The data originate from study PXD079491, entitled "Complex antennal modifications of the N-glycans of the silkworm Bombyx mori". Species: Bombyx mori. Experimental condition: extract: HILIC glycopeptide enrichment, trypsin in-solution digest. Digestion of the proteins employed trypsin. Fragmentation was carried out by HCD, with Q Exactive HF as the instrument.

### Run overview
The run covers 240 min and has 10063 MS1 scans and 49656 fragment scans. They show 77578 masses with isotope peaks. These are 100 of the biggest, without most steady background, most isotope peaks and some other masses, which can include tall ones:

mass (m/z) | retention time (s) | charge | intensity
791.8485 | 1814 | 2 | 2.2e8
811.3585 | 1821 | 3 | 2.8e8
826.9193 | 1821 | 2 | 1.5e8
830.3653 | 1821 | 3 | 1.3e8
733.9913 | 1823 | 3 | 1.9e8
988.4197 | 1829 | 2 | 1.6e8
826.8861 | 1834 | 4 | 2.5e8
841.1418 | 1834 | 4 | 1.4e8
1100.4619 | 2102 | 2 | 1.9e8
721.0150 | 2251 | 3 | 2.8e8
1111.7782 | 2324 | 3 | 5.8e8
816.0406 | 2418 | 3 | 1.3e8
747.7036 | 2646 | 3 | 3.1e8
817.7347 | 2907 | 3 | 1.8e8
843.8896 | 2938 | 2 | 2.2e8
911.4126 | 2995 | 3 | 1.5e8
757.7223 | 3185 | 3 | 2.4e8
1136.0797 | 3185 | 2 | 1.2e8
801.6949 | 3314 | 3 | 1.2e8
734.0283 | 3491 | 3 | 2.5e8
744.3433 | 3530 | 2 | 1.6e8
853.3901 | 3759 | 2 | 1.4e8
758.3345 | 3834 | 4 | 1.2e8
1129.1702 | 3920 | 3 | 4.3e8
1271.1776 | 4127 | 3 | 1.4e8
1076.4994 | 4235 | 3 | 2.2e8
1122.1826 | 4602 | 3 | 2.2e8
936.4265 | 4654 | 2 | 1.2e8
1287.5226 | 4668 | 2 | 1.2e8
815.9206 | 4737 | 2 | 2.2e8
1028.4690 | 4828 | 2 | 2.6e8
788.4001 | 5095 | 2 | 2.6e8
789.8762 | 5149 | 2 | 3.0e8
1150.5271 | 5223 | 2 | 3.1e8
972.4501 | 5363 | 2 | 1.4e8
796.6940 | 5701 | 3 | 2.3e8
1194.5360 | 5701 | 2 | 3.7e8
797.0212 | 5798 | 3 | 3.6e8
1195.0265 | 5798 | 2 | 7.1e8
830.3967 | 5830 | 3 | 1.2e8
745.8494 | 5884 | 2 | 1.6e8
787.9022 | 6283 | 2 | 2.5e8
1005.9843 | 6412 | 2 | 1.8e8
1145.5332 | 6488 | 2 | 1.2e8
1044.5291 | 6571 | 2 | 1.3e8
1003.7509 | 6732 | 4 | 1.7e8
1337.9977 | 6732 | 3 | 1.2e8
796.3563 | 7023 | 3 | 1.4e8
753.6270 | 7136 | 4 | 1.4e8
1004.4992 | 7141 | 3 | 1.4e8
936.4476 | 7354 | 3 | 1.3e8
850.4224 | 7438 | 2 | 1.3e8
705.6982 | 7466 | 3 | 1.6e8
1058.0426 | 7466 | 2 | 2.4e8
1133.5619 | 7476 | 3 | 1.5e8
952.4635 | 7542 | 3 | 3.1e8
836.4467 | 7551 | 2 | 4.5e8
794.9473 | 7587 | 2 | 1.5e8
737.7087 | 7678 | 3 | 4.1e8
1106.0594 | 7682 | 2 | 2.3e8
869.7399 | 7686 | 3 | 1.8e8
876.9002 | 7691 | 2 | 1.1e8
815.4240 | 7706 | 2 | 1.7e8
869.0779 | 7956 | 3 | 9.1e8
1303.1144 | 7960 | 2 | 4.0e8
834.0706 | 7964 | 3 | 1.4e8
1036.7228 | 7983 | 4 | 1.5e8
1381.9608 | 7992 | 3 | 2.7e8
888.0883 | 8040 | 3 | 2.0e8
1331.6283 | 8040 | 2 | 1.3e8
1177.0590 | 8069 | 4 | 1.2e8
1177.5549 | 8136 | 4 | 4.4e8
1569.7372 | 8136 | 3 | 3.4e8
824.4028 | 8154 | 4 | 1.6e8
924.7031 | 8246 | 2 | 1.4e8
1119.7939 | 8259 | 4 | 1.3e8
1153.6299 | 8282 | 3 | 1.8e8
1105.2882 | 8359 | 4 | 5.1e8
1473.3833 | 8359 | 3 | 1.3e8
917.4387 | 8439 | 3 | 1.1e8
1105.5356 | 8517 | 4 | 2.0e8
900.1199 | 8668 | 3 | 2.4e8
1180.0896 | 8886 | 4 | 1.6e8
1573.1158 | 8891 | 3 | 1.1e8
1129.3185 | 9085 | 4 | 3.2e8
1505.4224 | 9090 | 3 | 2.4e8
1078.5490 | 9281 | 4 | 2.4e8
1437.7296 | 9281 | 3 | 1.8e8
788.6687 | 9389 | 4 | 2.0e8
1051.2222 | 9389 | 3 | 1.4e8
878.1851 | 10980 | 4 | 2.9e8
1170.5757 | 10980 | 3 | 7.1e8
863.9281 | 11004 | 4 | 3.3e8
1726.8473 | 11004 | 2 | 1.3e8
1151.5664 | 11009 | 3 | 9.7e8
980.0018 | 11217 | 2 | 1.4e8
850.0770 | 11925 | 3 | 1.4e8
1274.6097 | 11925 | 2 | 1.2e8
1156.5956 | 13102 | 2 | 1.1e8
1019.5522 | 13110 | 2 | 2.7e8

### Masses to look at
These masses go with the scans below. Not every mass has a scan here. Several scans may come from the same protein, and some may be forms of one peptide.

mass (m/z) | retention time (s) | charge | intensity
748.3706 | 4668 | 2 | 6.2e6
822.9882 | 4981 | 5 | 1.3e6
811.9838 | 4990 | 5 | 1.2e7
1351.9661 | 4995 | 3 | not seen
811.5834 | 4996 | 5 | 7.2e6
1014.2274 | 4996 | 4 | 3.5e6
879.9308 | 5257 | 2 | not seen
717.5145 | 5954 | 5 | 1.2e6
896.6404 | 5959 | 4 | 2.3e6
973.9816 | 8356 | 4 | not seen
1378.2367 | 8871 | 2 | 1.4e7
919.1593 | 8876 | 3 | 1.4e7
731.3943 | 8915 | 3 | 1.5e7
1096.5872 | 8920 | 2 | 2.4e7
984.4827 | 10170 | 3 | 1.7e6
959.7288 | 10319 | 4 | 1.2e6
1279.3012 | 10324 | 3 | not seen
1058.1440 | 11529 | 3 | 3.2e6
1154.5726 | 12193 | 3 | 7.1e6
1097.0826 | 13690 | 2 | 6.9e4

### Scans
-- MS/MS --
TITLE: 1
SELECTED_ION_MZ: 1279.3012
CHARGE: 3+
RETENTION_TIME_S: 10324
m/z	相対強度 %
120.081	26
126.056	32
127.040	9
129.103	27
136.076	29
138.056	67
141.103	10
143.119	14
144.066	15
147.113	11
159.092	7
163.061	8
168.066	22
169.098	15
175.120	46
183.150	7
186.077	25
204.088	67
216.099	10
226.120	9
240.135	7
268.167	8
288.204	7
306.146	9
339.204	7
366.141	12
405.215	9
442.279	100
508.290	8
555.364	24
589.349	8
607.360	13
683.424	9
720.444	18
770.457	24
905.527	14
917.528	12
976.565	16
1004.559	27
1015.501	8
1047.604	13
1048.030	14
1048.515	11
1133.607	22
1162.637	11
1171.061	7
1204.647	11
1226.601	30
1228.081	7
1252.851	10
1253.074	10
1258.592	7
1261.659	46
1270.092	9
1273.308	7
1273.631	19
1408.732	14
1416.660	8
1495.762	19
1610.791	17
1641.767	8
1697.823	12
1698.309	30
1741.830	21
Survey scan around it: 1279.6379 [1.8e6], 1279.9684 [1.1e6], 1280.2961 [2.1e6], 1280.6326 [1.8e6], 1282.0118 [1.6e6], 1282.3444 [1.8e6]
Labelled peaks: 442.28 [y4], 1261.66 [y12], 175.12 [y1], 1004.56 [y9], 120.08 [F immonium], 555.36 [y5], 770.46 [y7], 1133.61 [y10], 1741.83 [y16], 1273.63 [p-17^3], 1495.76 [y14], 720.44 [b7], 1610.79 [y15], 976.57 [b11], 169.10 [int. PA], 1048.03 [b22^2], 905.53 [b10], 1408.73 [y13], 607.36 [b6], 1047.60 [b12], 917.53 [y8], 1162.64 [b13], 1204.65 [y11], 141.10 [int. PA-28], 216.10 [int. SQ], 683.42 [y6], 508.29 [b5], 589.35 [b6-18], 1416.66 [b29^2], 268.17 [int. PAV], 1171.06 [b24^2], 339.20 [int. QLP]
Peptide candidates:
1. LAVHSVLGGAAADTSSQSQSNIMDSFGAESFSQLPAVR (99%)
Protein: Protein transport protein Sec31A (A0A8R2MBY7)

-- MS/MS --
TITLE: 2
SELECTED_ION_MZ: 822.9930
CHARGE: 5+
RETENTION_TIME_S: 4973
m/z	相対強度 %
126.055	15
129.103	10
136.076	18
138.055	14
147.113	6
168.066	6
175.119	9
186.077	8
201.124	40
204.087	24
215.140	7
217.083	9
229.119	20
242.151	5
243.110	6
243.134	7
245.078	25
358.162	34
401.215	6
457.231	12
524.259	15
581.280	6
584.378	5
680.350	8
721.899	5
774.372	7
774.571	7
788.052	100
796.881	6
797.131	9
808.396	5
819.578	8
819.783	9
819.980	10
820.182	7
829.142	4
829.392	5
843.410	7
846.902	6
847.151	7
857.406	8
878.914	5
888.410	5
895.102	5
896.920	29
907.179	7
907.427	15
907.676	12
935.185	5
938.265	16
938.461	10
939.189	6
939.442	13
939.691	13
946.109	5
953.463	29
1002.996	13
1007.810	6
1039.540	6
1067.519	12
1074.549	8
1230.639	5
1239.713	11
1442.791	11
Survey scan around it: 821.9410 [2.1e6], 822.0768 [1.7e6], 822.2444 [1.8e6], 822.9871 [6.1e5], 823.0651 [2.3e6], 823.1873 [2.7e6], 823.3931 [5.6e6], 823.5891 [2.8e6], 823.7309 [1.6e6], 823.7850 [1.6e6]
Labelled peaks: 358.16 [b3], 245.08 [b2], 136.08 [Y immonium], 524.26 [y4], 819.98 [p-17^5 iso2], 819.78 [p-17^5 iso1], 175.12 [y1], 217.08 [a2], 819.58 [p-17^5], 680.35 [y6], 843.41 [y7], 820.18 [p-17^5 iso3], 1039.54 [y9], 1007.81 [y29^3]
Peptide candidates:
1. DEIQNQAYQSVSSSHGHGH[Carbamidomethyl]GVSSHYGPPAPVYGVPHDR (10%)
2. DEIQNQAYQSVSSSH[Carbamidomethyl]GHGHGVSSHYGPPAPVYGVPHDR (10%)
3. DEIQNQAYQSVSSSHGH[Carbamidomethyl]GHGVSSHYGPPAPVYGVPHDR (10%)
4. DEIQNQAYQSVSSSHGHGHGVSSH[Carbamidomethyl]YGPPAPVYGVPHDR (10%)
These differ only in where the modification sits.
Protein: Putative cuticle protein (BmorCPG14, C0H6E1), if the peptide is right

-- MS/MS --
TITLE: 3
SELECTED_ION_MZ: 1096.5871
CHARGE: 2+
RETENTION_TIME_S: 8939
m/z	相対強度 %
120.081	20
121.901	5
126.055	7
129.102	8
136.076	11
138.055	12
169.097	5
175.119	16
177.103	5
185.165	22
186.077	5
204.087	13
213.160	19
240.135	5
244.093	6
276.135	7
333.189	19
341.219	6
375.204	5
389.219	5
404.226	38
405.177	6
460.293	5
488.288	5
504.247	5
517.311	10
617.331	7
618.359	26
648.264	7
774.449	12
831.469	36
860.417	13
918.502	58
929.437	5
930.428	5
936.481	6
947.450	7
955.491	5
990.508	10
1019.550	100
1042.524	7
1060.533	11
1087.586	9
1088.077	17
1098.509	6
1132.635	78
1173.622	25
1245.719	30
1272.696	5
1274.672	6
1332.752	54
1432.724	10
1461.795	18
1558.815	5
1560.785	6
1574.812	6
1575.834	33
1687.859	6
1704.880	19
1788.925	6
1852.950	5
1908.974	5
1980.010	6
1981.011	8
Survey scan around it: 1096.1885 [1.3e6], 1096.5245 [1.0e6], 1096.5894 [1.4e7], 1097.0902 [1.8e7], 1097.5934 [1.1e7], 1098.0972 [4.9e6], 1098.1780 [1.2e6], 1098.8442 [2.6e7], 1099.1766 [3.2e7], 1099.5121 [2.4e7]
Labelled peaks: 1019.55 [y11], 1132.64 [y12], 918.50 [y10], 1332.75 [y14], 404.23 [y4], 831.47 [y9], 1575.83 [y16], 1245.72 [y13], 618.36 [y6], 1173.62 [b11], 185.17 [a2], 120.08 [F immonium], 213.16 [b2], 333.19 [y3], 1704.88 [y17], 1461.80 [y15], 1088.08 [p-17^2], 175.12 [y1], 860.42 [b8], 774.45 [y8], 1060.53 [b10], 990.51 [y20^2], 517.31 [y5], 1087.59 [p-18^2], 1981.01 [y20 iso1], 617.33 [b6], 276.14 [int. AGF], 947.45 [b9], 1042.52 [b10-18], 1274.67 [b12], 244.09 [int. EN], 1687.86 [y17-17], 405.18 [int. AGFE], 1574.81 [b16], 1980.01 [y20], 341.22 [b4], 460.29 [a5], 488.29 [b5], 929.44 [b9-18], 1908.97 [y19], 1558.82 [y16-17], 930.43 [b9-17], 375.20 [int. VAGF]
Peptide candidates:
1. IVAGFENESLLTSGGVTIAGTR (99%)
Protein: Profilin (Q68HB4)

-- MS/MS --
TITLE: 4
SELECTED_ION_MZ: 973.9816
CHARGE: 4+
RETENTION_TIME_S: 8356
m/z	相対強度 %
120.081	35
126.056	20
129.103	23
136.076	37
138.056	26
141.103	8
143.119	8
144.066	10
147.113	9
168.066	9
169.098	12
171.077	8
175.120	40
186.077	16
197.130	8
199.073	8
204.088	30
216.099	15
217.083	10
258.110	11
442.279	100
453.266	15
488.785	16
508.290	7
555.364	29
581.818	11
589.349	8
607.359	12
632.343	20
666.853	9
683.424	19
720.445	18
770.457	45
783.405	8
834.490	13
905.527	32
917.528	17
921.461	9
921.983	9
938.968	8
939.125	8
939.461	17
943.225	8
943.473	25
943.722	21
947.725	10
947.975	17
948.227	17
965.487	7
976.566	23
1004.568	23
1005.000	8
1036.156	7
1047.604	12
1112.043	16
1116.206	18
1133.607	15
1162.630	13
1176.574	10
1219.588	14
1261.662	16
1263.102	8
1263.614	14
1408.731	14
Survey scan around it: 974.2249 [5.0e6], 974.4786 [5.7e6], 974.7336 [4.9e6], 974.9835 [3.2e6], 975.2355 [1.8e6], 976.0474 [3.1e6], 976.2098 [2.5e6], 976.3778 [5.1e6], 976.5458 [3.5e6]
Labelled peaks: -
Peptide candidates: no peptide assigned

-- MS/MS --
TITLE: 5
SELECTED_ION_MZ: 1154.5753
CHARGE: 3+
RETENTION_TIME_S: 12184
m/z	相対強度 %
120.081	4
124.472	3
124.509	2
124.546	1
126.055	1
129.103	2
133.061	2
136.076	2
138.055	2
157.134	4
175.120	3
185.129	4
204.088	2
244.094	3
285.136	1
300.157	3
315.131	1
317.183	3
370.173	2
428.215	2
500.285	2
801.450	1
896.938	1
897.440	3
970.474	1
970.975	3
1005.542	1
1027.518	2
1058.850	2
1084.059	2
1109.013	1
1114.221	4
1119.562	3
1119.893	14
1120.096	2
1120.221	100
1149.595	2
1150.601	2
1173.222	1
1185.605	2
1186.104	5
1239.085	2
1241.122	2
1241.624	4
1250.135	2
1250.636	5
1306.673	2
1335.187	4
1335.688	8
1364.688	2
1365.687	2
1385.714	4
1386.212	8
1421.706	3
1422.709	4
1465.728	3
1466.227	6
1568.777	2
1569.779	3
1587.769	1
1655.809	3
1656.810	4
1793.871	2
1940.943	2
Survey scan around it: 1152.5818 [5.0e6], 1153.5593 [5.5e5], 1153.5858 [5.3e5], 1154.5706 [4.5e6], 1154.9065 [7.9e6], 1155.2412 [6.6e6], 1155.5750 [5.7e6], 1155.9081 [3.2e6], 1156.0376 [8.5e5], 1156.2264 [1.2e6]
Labelled peaks: -
Peptide candidates: none found

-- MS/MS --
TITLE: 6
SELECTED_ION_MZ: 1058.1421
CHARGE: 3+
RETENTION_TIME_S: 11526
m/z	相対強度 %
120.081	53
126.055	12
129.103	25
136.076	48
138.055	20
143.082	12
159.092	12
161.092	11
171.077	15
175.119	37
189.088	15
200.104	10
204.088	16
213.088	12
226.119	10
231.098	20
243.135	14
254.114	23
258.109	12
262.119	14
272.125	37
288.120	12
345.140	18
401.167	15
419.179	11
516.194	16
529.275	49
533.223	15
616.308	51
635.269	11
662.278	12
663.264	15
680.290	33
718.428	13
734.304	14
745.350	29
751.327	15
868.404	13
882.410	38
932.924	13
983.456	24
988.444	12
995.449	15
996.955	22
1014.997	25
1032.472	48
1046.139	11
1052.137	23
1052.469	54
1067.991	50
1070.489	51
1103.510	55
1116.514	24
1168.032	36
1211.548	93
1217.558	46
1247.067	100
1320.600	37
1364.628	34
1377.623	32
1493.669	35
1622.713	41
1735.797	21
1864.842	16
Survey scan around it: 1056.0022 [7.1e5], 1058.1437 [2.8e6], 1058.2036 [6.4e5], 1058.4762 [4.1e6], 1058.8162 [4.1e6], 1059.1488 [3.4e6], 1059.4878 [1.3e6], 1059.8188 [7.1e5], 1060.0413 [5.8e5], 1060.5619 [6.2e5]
Labelled peaks: 1247.07 [y23^2], 1211.55 [y22^2], 1103.51 [y20^2], 1052.47 [p-17^3], 120.08 [F immonium], 616.31 [y6], 1070.49 [y10], 1067.99 [y19^2], 529.28 [y5], 1032.47 [y18^2], 1217.56 [y11], 1622.71 [y14], 882.41 [y8], 1320.60 [y24^2], 175.12 [y1], 272.13 [b3-18], 1168.03 [y21^2], 1493.67 [y13], 1364.63 [y12], 680.29 [b6], 1377.62 [y25^2], 745.35 [y7], 983.46 [y9], 1052.14 [p-18^3], 996.96 [y17^2], 1735.80 [y15], 231.10 [int. TE], 345.14 [int. TEN], 1864.84 [y16], 516.19 [b5-17], 995.45 [y27^3], 189.09 [b2], 401.17 [b4-18], 171.08 [b2-18], 751.33 [b7], 533.22 [b5], 663.26 [b6-17], 734.30 [b7-17], 262.12 [int. NF], 243.14 [int. EI], 932.92 [y16^2], 868.40 [y15^2], 662.28 [b6-18], 258.11 [int. QE], 288.12 [int. ASE], 213.09 [int. TE-18], 988.44 [y17-17^2], 143.08 [int. AA], 161.09 [a2], 419.18 [b4], 226.12 [int. PGA], 200.10 [int. AQ]
Peptide candidates:
1. STTENFASEAAAQEIEEFFSTHESPGAER (99%)
Protein: Aminopeptidase (101743240, I3VR81)

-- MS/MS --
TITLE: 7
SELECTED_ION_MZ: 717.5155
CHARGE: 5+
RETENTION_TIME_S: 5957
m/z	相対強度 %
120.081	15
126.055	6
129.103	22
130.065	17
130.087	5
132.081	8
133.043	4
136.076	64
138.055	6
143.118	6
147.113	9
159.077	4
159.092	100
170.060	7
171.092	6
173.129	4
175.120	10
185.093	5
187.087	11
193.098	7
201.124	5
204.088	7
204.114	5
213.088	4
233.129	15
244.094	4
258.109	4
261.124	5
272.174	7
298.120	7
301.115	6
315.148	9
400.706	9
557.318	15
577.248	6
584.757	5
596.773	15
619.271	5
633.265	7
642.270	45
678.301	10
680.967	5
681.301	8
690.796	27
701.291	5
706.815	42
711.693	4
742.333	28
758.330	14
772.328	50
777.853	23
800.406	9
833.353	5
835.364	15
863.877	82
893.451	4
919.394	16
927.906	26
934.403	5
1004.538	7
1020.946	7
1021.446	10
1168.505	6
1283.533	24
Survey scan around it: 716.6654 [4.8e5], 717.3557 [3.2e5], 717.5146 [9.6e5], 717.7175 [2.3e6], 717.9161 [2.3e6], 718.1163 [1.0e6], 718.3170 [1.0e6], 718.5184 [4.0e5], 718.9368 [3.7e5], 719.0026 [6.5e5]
Labelled peaks: 159.09 [W immonium], 863.88 [y17^2], 136.08 [Y immonium], 772.33 [b13^2], 642.27 [b11^2], 706.82 [y13^2], 742.33 [y14^2], 690.80 [b12^2], 927.91 [y18^2], 1283.53 [b11], 777.85 [y15^2], 919.39 [y18-17^2], 557.32 [y4], 835.36 [y16^2], 233.13 [int. PY-28], 596.77 [y11^2], 175.12 [y1], 1021.45 [y19^2 iso1], 678.30 [y12^2], 800.41 [y7], 400.71 [y7^2], 315.15 [int. WQ], 681.30 [y19^3 iso1], 1020.95 [y19^2], 272.17 [y2], 633.27 [b11-18^2], 1168.51 [b10], 577.25 [b14^3], 301.12 [int. QGD], 833.35 [b7], 261.12 [int. PY], 680.97 [y19^3], 584.76 [b10^2], 934.40 [b8], 244.09 [int. GDA], 213.09 [b2-18], 258.11 [int. DAA]
Peptide candidates:
1. TEEHHAQTYADPYWQGDAAGYGYGDAGDERPR (99%)
Protein: Sec16 Sec23-binding domain-containing protein (A0A8R2M0M4)

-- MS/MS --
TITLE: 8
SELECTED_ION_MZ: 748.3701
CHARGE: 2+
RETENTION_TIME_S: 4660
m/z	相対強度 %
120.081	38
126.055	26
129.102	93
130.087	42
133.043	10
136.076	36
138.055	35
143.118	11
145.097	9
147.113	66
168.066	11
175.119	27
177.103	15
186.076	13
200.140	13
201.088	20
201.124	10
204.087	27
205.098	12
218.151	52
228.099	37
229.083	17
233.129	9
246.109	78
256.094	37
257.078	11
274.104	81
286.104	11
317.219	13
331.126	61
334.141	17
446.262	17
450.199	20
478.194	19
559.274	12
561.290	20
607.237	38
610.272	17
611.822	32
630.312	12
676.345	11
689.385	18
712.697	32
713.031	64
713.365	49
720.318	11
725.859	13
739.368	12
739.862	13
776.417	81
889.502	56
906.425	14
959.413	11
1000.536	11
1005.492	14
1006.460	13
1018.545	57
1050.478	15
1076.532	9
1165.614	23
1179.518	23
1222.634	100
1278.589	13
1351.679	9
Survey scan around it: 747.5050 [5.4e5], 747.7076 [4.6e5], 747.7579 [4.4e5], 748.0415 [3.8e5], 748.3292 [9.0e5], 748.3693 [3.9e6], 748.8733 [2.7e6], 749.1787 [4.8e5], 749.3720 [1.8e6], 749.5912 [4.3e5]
Labelled peaks: 1222.63 [y11], 129.10 [y1-18], 776.42 [y7], 274.10 [b2], 246.11 [a2], 147.11 [y1], 331.13 [b3], 1018.55 [y9], 889.50 [y8], 218.15 [y2], 130.09 [y1-17], 120.08 [F immonium], 607.24 [b5], 256.09 [b2-18], 611.82 [y11^2], 1179.52 [b10], 1165.61 [y10], 450.20 [a4], 561.29 [y5], 478.19 [b4], 689.39 [y6], 446.26 [y4], 334.14 [int. EGF], 177.10 [int. GF-28], 1050.48 [b9], 739.86 [p-17^2], 1278.59 [b11], 200.14 [y2-18], 317.22 [y3], 739.37 [p-18^2], 205.10 [int. GF], 1000.54 [y9-18], 676.35 [y12^2], 720.32 [b6], 201.12 [y2-17], 1351.68 [y12]
Peptide candidates:
1. [Carbamidomethyl]-SEGFEISKDEVAK (90%)
Protein: Profilin (Q68HB4)

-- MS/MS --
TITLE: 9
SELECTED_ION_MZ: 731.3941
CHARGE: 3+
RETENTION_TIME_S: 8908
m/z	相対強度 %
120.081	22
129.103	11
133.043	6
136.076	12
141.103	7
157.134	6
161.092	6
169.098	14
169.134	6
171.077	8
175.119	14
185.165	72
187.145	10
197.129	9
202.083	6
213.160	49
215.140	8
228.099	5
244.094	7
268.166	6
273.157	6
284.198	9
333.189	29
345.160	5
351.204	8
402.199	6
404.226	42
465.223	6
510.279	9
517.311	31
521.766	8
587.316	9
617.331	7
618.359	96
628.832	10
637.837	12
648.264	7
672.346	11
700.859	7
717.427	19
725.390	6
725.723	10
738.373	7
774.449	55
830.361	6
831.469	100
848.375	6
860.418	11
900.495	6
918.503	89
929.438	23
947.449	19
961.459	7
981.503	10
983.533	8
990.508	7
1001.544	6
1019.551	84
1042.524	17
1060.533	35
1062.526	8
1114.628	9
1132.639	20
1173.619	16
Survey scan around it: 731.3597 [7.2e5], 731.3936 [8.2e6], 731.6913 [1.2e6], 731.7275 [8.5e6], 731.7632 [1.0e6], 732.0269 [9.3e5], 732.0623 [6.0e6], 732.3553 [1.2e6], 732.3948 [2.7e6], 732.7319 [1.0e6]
The same neutral mass as scan 3, in a different charge state. Shared peaks include that scan's y5, y6, y8, y9, y10, y11, y12 and y20^2.
Labelled peaks: 831.47 [y9], 618.36 [y6], 918.50 [y10], 1019.55 [y11], 185.17 [a2], 774.45 [y8], 213.16 [b2], 404.23 [y4], 1060.53 [b10], 517.31 [y5], 333.19 [y3], 929.44 [b9-18], 120.08 [F immonium], 1132.64 [y12], 947.45 [b9], 717.43 [y7], 1042.52 [b10-18], 1173.62 [b11], 175.12 [y1], 860.42 [b8], 725.72 [p-17^3], 981.50 [y20-18^2], 187.15 [int. LT-28], 197.13 [int. LT-18], 284.20 [b3], 510.28 [y11^2], 1114.63 [y12-18], 215.14 [int. LT], 617.33 [b6], 990.51 [y20^2], 244.09 [int. EN], 725.39 [p-18^3], 202.08 [int. SGG], 1001.54 [y11-18], 900.50 [y10-18]
Peptide candidates:
1. IVAGFENESLLTSGGVTIAGTR (99%)
Protein: Profilin (Q68HB4)

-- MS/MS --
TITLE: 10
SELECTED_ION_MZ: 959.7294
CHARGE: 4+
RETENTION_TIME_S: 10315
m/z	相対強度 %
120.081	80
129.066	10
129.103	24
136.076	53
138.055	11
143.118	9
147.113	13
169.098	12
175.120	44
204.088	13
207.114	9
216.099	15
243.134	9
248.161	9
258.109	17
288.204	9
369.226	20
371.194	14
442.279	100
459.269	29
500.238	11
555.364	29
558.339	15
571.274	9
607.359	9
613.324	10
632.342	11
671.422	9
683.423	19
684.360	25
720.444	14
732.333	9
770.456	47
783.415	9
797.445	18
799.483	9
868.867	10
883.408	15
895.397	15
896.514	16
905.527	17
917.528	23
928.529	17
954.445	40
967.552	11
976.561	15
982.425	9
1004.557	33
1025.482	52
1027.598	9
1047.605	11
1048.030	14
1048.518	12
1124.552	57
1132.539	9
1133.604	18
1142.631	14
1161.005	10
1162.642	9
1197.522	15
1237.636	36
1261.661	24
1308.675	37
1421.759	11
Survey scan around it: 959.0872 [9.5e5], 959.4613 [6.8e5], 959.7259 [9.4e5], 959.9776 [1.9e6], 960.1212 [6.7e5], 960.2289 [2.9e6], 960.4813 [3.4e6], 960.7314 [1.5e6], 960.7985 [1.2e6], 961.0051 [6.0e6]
Same neutral mass as scan 1, in a different charge state and at about the same time. Recurring here: that scan's y4, y5, y6, y7, y8, y9, y10 and y12.
Labelled peaks: 442.28 [y4], 120.08 [F immonium], 770.46 [y7], 175.12 [y1], 1004.56 [y9], 555.36 [y5], 459.27 [y8^2], 1261.66 [y12], 917.53 [y8], 683.42 [y6], 1133.60 [y10], 905.53 [b10], 258.11 [int. AAD], 976.56 [b11], 216.10 [int. SQ], 1048.03 [b22^2], 720.44 [b7], 169.10 [int. PA], 1047.61 [b12], 632.34 [b14^2], 129.07 [int. GA], 607.36 [b6]
Peptide candidates:
1. LAVHSVLGGAAADTSSQSQSNIMDSFGAESFSQLPAVR (90%)
Protein: Protein transport protein Sec31A (A0A8R2MBY7)

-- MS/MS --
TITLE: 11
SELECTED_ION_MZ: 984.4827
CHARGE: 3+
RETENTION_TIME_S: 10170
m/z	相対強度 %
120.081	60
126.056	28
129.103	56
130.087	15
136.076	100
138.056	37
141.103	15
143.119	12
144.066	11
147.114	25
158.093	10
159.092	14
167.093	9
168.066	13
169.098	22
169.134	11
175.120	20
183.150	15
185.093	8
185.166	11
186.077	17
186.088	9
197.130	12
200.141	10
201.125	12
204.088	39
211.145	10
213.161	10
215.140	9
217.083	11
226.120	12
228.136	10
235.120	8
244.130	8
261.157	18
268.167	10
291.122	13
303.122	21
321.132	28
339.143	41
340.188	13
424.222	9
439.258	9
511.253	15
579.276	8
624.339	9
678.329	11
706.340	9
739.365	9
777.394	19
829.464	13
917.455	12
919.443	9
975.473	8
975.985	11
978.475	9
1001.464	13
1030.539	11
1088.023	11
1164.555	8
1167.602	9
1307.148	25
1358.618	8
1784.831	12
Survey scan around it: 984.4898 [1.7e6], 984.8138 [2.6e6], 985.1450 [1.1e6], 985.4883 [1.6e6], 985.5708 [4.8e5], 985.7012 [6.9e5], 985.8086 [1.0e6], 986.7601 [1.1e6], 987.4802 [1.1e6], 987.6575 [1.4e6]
Labelled peaks: 136.08 [Y immonium], 120.08 [F immonium], 129.10 [y1-18], 339.14 [b3], 321.13 [b3-18], 1307.15 [y23^2], 147.11 [y1], 777.39 [b7], 261.16 [y2], 511.25 [y4], 183.15 [int. PI-28], 130.09 [y1-17], 340.19 [int. PIE], 1001.46 [y8], 201.13 [int. IS], 917.46 [y24^3], 1784.83 [y15], 197.13 [int. VP], 975.99 [b18^2], 1030.54 [b10], 217.08 [int. SE], 678.33 [b6], 169.13 [int. VP-28], 1088.02 [y19^2], 211.15 [int. PI], 424.22 [y3], 1167.60 [b11], 439.26 [int. PIEV], 624.34 [y5], 919.44 [b17^2], 739.37 [y6], 978.48 [p-18^3], 1164.56 [b21^2], 235.12 [int. HP], 1358.62 [y11], 185.09 [int. PS], 244.13 [y2-17]
Peptide candidates:
1. NSHPIEVPVGHPSEIDEIFDDISYNK (99%)
Protein: Aminopeptidase (101743240, I3VR81)

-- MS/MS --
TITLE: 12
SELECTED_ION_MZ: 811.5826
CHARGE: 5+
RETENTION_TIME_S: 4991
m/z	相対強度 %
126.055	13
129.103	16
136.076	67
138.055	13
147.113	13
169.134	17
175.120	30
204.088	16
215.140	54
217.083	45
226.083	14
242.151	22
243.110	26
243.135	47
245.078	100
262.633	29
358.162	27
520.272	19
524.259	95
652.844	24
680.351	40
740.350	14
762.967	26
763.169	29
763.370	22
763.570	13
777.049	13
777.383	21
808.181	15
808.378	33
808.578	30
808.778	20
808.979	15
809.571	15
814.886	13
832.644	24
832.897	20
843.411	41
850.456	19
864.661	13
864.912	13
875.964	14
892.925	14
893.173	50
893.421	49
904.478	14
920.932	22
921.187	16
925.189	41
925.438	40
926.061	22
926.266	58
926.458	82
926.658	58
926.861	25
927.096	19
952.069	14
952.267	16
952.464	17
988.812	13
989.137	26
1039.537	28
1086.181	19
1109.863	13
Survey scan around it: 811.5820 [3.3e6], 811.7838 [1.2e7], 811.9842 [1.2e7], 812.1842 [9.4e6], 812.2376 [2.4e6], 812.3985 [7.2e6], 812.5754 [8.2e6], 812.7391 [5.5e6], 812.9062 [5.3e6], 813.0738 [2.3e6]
Labelled peaks: 245.08 [b2], 524.26 [y4], 136.08 [Y immonium], 217.08 [a2], 843.41 [y7], 680.35 [y6], 808.38 [p-17^5 iso1], 175.12 [y1], 808.58 [p-17^5 iso2], 262.63 [y4^2], 1039.54 [y9], 358.16 [b3], 652.84 [y12^2], 808.78 [p-17^5 iso3], 520.27 [y9^2], 808.18 [p-17^5], 988.81 [y29^3]
Peptide candidates:
1. DEIQNQAYQSVSSSHGHGHGVSSHYGPPAPVYGVPHDR (60%)
Protein: Putative cuticle protein (BmorCPG14, C0H6E1), if the peptide is right

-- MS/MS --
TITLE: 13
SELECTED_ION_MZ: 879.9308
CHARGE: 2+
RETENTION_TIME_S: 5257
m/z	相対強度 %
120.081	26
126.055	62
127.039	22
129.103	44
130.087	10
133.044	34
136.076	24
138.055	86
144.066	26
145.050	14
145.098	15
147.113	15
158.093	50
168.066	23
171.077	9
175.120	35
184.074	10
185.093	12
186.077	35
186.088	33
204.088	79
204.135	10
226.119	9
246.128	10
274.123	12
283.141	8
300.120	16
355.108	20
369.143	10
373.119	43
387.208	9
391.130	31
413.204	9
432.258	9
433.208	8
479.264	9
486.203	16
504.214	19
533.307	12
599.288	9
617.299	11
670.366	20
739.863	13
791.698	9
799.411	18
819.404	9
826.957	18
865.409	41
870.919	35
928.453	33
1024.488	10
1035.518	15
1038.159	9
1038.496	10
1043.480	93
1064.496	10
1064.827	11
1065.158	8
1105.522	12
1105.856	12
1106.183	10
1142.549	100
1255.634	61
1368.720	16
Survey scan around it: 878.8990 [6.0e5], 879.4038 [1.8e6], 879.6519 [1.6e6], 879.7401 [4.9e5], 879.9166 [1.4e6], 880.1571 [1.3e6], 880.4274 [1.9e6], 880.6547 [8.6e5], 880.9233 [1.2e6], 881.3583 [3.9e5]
Labelled peaks: 1142.55 [y10], 1043.48 [y9], 1255.63 [y11], 158.09 [y1-17], 373.12 [b3-18], 870.92 [p-18^2], 175.12 [y1], 133.04 [C(cam) immonium], 928.45 [y8], 391.13 [b3], 670.37 [y6], 504.21 [b4], 799.41 [y7], 1368.72 [y12], 486.20 [b4-18], 274.12 [int. C[Carbamidomethyl]L], 533.31 [y5], 617.30 [b5], 246.13 [int. C[Carbamidomethyl]L-28], 432.26 [y4], 387.21 [int. C[Carbamidomethyl]LL], 599.29 [b5-18]
Peptide candidates:
1. ETC[Carbamidomethyl]LLVDEEHTSAVR (99%)
Protein: Aminopeptidase (101743240, I3VR81)

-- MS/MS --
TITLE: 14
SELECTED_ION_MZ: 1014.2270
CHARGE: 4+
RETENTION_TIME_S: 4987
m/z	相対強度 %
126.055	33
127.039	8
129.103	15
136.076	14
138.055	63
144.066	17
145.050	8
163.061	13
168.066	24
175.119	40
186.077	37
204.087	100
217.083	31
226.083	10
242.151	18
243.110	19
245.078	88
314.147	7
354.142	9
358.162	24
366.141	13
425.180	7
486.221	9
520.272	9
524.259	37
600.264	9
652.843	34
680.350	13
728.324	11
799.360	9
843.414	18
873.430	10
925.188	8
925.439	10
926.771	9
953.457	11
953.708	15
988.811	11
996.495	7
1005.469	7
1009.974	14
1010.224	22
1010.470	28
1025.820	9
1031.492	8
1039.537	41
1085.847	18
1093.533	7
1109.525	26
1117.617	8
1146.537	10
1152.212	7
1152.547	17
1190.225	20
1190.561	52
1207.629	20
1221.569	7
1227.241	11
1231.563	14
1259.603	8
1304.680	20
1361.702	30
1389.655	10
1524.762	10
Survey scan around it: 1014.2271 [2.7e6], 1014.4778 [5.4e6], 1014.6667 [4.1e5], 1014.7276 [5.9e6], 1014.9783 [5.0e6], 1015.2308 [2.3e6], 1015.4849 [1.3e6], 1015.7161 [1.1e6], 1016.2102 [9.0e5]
Labelled peaks: 245.08 [b2], 1190.56 [y34^3 iso1], 1039.54 [y9], 175.12 [y1], 524.26 [y4], 652.84 [y12^2], 217.08 [a2], 1361.70 [y13], 1010.47 [p-17^4 iso2], 1109.53 [y32^3], 358.16 [b3], 1010.22 [p-17^4 iso1], 1304.68 [y12], 1190.23 [y34^3], 1207.63 [y11], 243.11 [int. QN], 843.41 [y7], 242.15 [int. IQ], 1085.85 [y31^3], 1152.55 [y33^3 iso1], 136.08 [Y immonium], 1009.97 [p-17^4], 680.35 [y6], 728.32 [b6], 988.81 [y29^3], 1524.76 [y14], 1389.66 [y27^2], 600.26 [b5], 486.22 [b4], 799.36 [b7], 520.27 [y9^2], 926.77 [y27^3], 1031.49 [y30^3], 1093.53 [y21^2], 1152.21 [y33^3], 996.50 [y19^2], 314.15 [int. NQA]
Peptide candidates:
1. DEIQNQAYQSVSSSHGHGHGVSSHYGPPAPVYGVPHDR (99%)
Protein: Putative cuticle protein (BmorCPG14, C0H6E1)

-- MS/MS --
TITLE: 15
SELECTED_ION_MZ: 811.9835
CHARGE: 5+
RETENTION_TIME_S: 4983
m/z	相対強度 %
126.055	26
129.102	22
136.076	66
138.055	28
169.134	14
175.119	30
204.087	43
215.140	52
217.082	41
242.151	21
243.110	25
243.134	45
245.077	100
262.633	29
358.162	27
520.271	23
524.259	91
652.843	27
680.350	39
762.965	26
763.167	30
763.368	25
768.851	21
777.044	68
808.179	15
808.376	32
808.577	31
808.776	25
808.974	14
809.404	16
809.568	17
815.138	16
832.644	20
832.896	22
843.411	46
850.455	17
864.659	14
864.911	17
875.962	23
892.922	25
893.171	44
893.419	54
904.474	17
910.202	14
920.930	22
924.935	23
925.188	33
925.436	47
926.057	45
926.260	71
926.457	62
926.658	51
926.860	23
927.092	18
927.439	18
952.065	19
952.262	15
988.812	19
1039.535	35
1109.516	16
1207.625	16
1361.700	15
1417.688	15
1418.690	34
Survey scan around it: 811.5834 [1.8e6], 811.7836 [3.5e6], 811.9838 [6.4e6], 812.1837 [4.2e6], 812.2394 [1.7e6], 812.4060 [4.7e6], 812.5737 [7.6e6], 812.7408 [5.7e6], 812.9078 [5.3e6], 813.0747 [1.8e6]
Labelled peaks: 245.08 [b2], 524.26 [y4], 136.08 [Y immonium], 843.41 [y7], 217.08 [a2], 680.35 [y6], 1039.54 [y9], 808.38 [p-17^5 iso1], 808.58 [p-17^5 iso2], 175.12 [y1], 262.63 [y4^2], 358.16 [b3], 652.84 [y12^2], 808.78 [p-17^5 iso3], 520.27 [y9^2], 988.81 [y29^3], 1109.52 [y32^3], 1207.63 [y11], 1361.70 [y13], 808.18 [p-17^5]
Peptide candidates:
1. DEIQNQAYQSVSSSHGHGHGVSSHYGPPAPVYGVPHDR via the M+2 peak (50%)
2. DEIQN[Deamidated]QAYQSVSSSHGHGHGVSSHYGPPAPVYGVPHDR via the M+1 peak (20%)
3. DEIQNQAYQ[Deamidated]SVSSSHGHGHGVSSHYGPPAPVYGVPHDR via the M+1 peak (5%)
4. DEIQNQ[Deamidated]AYQSVSSSHGHGHGVSSHYGPPAPVYGVPHDR via the M+1 peak (5%)
The 1 Da shift has two readings: isotope or deamidation.
Protein: Putative cuticle protein (BmorCPG14, C0H6E1)

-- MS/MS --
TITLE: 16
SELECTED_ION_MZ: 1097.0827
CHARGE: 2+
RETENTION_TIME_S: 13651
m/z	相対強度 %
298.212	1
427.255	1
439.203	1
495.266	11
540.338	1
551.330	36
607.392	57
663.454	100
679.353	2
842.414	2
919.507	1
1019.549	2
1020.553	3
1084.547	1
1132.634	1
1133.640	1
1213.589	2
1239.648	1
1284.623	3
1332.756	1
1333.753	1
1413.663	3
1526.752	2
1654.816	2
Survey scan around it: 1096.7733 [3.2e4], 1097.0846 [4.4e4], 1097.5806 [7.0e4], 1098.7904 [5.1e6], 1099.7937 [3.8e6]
Labelled peaks: 1020.55 [y11 iso1], 842.41 [b8-18], 1019.55 [y11], 1133.64 [y12 iso1], 1333.75 [y14 iso1], 1132.63 [y12], 1332.76 [y14]
Peptide candidates:
1. IVAGFENESLLTSGGVTIAGTR via the M+1 peak (40%)
2. IVAGFEN[Deamidated]ESLLTSGGVTIAGTR (15%)
The 1 Da shift has two readings: isotope or deamidation.
Protein: Profilin (Q68HB4), if the peptide is right

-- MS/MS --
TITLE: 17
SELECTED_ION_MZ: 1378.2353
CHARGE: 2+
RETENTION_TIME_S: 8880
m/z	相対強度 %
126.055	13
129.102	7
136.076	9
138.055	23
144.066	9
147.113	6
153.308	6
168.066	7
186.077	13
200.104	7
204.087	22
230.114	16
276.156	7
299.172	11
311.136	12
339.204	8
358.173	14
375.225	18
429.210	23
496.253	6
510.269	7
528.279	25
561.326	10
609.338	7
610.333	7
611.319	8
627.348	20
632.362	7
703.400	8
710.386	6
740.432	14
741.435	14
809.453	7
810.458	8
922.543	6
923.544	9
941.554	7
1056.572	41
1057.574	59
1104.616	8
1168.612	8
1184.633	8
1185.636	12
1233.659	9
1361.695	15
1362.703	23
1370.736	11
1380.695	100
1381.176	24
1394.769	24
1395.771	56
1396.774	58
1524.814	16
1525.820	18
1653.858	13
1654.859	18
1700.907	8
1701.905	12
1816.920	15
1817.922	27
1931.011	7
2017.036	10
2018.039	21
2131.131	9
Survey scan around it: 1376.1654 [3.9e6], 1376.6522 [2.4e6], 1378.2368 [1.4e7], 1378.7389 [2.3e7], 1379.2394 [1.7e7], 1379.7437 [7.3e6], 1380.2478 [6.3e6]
Labelled peaks: 1056.57 [y10], 528.28 [b5], 1394.77 [y13], 1362.70 [b12 iso1], 429.21 [b4], 627.35 [b6], 375.23 [y3], 230.11 [b2], 1361.70 [b12], 358.17 [b3], 740.43 [b7], 299.17 [int. QAV], 561.33 [y5], 136.08 [Y immonium], 339.20 [int. PIQ], 1184.63 [y11], 703.40 [y7], 510.27 [b5-18], 276.16 [y2], 609.34 [b6-18], 632.36 [y6], 809.45 [b8-18], 129.10 [y1-18], 496.25 [int. PQQAA], 922.54 [b9-18], 147.11 [y1]
Peptide candidates:
1. TQQAVVISLYEEPIQPQQAASVVEK (99%)
Protein: Profilin (Q68HB4)

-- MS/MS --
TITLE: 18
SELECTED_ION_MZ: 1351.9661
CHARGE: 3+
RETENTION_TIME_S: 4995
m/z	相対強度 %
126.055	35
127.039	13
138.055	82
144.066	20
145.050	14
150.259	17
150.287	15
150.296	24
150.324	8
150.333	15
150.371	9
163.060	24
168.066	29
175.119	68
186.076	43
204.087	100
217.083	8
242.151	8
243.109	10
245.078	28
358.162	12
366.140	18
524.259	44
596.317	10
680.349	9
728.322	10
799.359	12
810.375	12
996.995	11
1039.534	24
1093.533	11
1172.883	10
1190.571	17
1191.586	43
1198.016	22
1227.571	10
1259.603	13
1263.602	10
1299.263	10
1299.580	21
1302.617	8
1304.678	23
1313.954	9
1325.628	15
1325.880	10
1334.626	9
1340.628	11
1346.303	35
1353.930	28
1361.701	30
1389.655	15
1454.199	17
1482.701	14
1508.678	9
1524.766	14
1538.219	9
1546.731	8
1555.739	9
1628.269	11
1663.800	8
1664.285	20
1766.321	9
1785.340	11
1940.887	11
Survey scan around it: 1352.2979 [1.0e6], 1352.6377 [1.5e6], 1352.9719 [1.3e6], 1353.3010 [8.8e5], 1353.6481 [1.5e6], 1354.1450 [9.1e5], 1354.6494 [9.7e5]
The same neutral mass as scan 14, in a different charge state and at about the same time. The peaks in common include scan 14's y4, y6, y9, y12, y13, y14, y21^2 and y27^2.
Labelled peaks: 175.12 [y1], 524.26 [y4], 1361.70 [y13], 245.08 [b2], 1039.53 [y9], 1304.68 [y12], 1190.57 [y23^2], 1389.66 [y27^2], 1524.77 [y14], 1482.70 [y29^2], 799.36 [b7], 358.16 [b3], 1628.27 [y31^2], 1093.53 [y21^2], 728.32 [b6], 680.35 [y6], 1538.22 [y30-17^2], 1302.62 [y25^2], 1546.73 [y30^2], 217.08 [a2]
Peptide candidates:
1. DEIQNQAYQSVSSSHGHGHGVSSHYGPPAPVYGVPHDR (90%)
Protein: Putative cuticle protein (BmorCPG14, C0H6E1)

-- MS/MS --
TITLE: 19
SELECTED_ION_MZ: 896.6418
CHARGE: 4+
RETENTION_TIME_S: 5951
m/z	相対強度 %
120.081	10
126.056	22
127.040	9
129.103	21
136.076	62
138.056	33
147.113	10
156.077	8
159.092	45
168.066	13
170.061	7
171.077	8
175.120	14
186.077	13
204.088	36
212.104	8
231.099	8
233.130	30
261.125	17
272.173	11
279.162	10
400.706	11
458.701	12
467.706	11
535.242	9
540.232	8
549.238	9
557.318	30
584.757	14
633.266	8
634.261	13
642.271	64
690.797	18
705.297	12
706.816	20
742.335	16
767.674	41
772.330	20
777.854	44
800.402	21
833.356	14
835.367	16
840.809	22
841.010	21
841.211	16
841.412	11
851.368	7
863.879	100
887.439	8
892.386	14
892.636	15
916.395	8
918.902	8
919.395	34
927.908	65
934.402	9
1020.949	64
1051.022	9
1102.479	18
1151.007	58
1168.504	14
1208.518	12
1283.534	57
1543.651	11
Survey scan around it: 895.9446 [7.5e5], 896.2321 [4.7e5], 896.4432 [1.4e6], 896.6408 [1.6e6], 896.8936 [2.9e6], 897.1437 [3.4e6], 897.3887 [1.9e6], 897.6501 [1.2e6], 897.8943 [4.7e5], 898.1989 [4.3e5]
The same neutral mass as scan 7, at another charge and at about the same time. Shared peaks include scan 7's y7^2, y13^2, y14^2, y15^2, y16^2, y17^2, y18^2 and y19^2.
Labelled peaks: 863.88 [y17^2], 927.91 [y18^2], 1020.95 [y19^2], 642.27 [b11^2], 136.08 [Y immonium], 1151.01 [y21^2], 1283.53 [b11], 159.09 [W immonium], 777.85 [y15^2], 767.67 [y21^3], 919.40 [y18-17^2], 557.32 [y4], 233.13 [int. PY-28], 800.40 [y7], 772.33 [b13^2], 706.82 [y13^2], 690.80 [b12^2], 1102.48 [y20^2], 261.13 [int. PY], 742.34 [y14^2], 835.37 [y16^2], 892.64 [p-17^4 iso1], 892.39 [p-17^4], 584.76 [b10^2], 1168.50 [b10], 175.12 [y1], 833.36 [b7], 634.26 [b5], 705.30 [b6], 458.70 [b8-18^2], 1208.52 [y22^2], 467.71 [b8^2], 272.17 [y2], 400.71 [y7^2], 1543.65 [b13], 279.16 [y4^2], 549.24 [b9^2], 934.40 [b8], 918.90 [y18-18^2], 540.23 [b9-18^2], 916.40 [b8-18], 633.27 [b11-18^2], 231.10 [b2]
Peptide candidates:
1. TEEHHAQTYADPYWQGDAAGYGYGDAGDERPR (99%)
Protein: Sec16 Sec23-binding domain-containing protein (A0A8R2M0M4)

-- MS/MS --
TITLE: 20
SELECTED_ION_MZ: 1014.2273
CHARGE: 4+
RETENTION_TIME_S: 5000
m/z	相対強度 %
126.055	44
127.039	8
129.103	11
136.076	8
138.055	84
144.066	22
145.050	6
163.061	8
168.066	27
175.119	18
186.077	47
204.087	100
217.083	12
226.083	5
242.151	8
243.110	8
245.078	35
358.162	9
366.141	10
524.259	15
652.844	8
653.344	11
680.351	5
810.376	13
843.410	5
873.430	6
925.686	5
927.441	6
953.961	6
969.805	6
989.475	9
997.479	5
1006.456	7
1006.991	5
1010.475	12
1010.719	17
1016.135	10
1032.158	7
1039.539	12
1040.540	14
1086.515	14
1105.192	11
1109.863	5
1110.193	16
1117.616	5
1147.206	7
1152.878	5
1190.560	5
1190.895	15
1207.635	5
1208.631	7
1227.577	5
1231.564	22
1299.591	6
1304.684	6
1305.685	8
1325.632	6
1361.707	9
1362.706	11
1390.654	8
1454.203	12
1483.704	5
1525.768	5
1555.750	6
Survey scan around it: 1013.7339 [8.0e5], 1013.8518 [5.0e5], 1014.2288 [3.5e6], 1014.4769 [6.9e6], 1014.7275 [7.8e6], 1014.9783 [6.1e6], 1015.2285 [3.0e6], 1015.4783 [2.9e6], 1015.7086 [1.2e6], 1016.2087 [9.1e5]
The same precursor as scan 14 and at about the same time. The peaks in common include scan 14's y4, y6, y7, y9, y11, y12, y12^2 and y13.
Labelled peaks: 245.08 [b2], 175.12 [y1], 524.26 [y4], 1040.54 [y9 iso1], 1039.54 [y9], 217.08 [a2], 653.34 [y12^2 iso1], 1362.71 [y13 iso1], 1361.71 [y13], 358.16 [b3], 136.08 [Y immonium], 1305.69 [y12 iso1], 652.84 [y12^2], 1304.68 [y12], 1190.56 [y23^2], 843.41 [y7], 1207.64 [y11], 680.35 [y6]
Peptide candidates:
1. DEIQNQAYQSVSSSHGHGHGVSSHYGPPAPVYGVPHDR (90%)
Protein: Putative cuticle protein (BmorCPG14, C0H6E1)

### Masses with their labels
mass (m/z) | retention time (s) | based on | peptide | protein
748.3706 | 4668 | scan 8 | [Carbamidomethyl]-SEGFEISKDEVAK | Profilin (Q68HB4)
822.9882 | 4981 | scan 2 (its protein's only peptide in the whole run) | DEIQNQAYQSVSSSHGHGH[Carbamidomethyl]GVSSHYGPPAPVYGVPHDR (only a guess) | BmorCPG14, if the peptide is right (rests on one peptide)
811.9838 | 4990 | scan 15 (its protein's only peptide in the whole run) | DEIQNQAYQSVSSSHGHGHGVSSHYGPPAPVYGVPHDR via the M+2 peak (uncertain) | BmorCPG14 (rests on one peptide)
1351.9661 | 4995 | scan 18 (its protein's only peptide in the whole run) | DEIQNQAYQSVSSSHGHGHGVSSHYGPPAPVYGVPHDR | BmorCPG14 (rests on one peptide)
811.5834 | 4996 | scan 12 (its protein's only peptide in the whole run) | DEIQNQAYQSVSSSHGHGHGVSSHYGPPAPVYGVPHDR (uncertain) | BmorCPG14, if the peptide is right (rests on one peptide)
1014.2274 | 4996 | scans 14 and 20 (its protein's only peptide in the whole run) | DEIQNQAYQSVSSSHGHGHGVSSHYGPPAPVYGVPHDR | BmorCPG14 (rests on one peptide)
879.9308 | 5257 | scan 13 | ETC[Carbamidomethyl]LLVDEEHTSAVR | Aminopeptidase (I3VR81)
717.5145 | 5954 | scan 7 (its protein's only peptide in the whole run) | TEEHHAQTYADPYWQGDAAGYGYGDAGDERPR | Sec16 Sec23-binding domain-containing protein (A0A8R2M0M4) (rests on one peptide)
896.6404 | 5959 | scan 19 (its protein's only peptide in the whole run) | TEEHHAQTYADPYWQGDAAGYGYGDAGDERPR | Sec16 Sec23-binding domain-containing protein (A0A8R2M0M4) (rests on one peptide)
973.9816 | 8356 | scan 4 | unknown | -
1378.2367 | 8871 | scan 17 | TQQAVVISLYEEPIQPQQAASVVEK | Profilin (Q68HB4)
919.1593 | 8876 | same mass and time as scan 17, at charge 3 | TQQAVVISLYEEPIQPQQAASVVEK | Profilin (Q68HB4)
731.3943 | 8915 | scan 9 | IVAGFENESLLTSGGVTIAGTR | Profilin (Q68HB4)
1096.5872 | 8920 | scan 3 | IVAGFENESLLTSGGVTIAGTR | Profilin (Q68HB4)
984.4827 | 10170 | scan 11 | NSHPIEVPVGHPSEIDEIFDDISYNK | Aminopeptidase (I3VR81)
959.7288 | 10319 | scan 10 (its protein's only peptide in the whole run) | LAVHSVLGGAAADTSSQSQSNIMDSFGAESFSQLPAVR | Protein transport protein Sec31A (A0A8R2MBY7) (rests on one peptide)
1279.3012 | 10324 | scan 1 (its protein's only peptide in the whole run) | LAVHSVLGGAAADTSSQSQSNIMDSFGAESFSQLPAVR | Protein transport protein Sec31A (A0A8R2MBY7) (rests on one peptide)
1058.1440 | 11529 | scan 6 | STTENFASEAAAQEIEEFFSTHESPGAER | Aminopeptidase (I3VR81)
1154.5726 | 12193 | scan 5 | unknown | -
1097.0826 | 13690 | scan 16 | IVAGFENESLLTSGGVTIAGTR via the M+1 peak (only a guess) | Profilin (Q68HB4), if the peptide is right

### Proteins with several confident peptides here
- Scans 3, 8, 9 and 17: 3 peptides of Profilin (Q68HB4). These scans cover residues 33-67 and 92-116 of its 126 residues. Scan 16 may belong here too.
- Scans 6, 11 and 13: 3 peptides of Aminopeptidase (101743240, I3VR81). These scans cover residues 362-376, 449-474 and 885-913 of its 944 residues.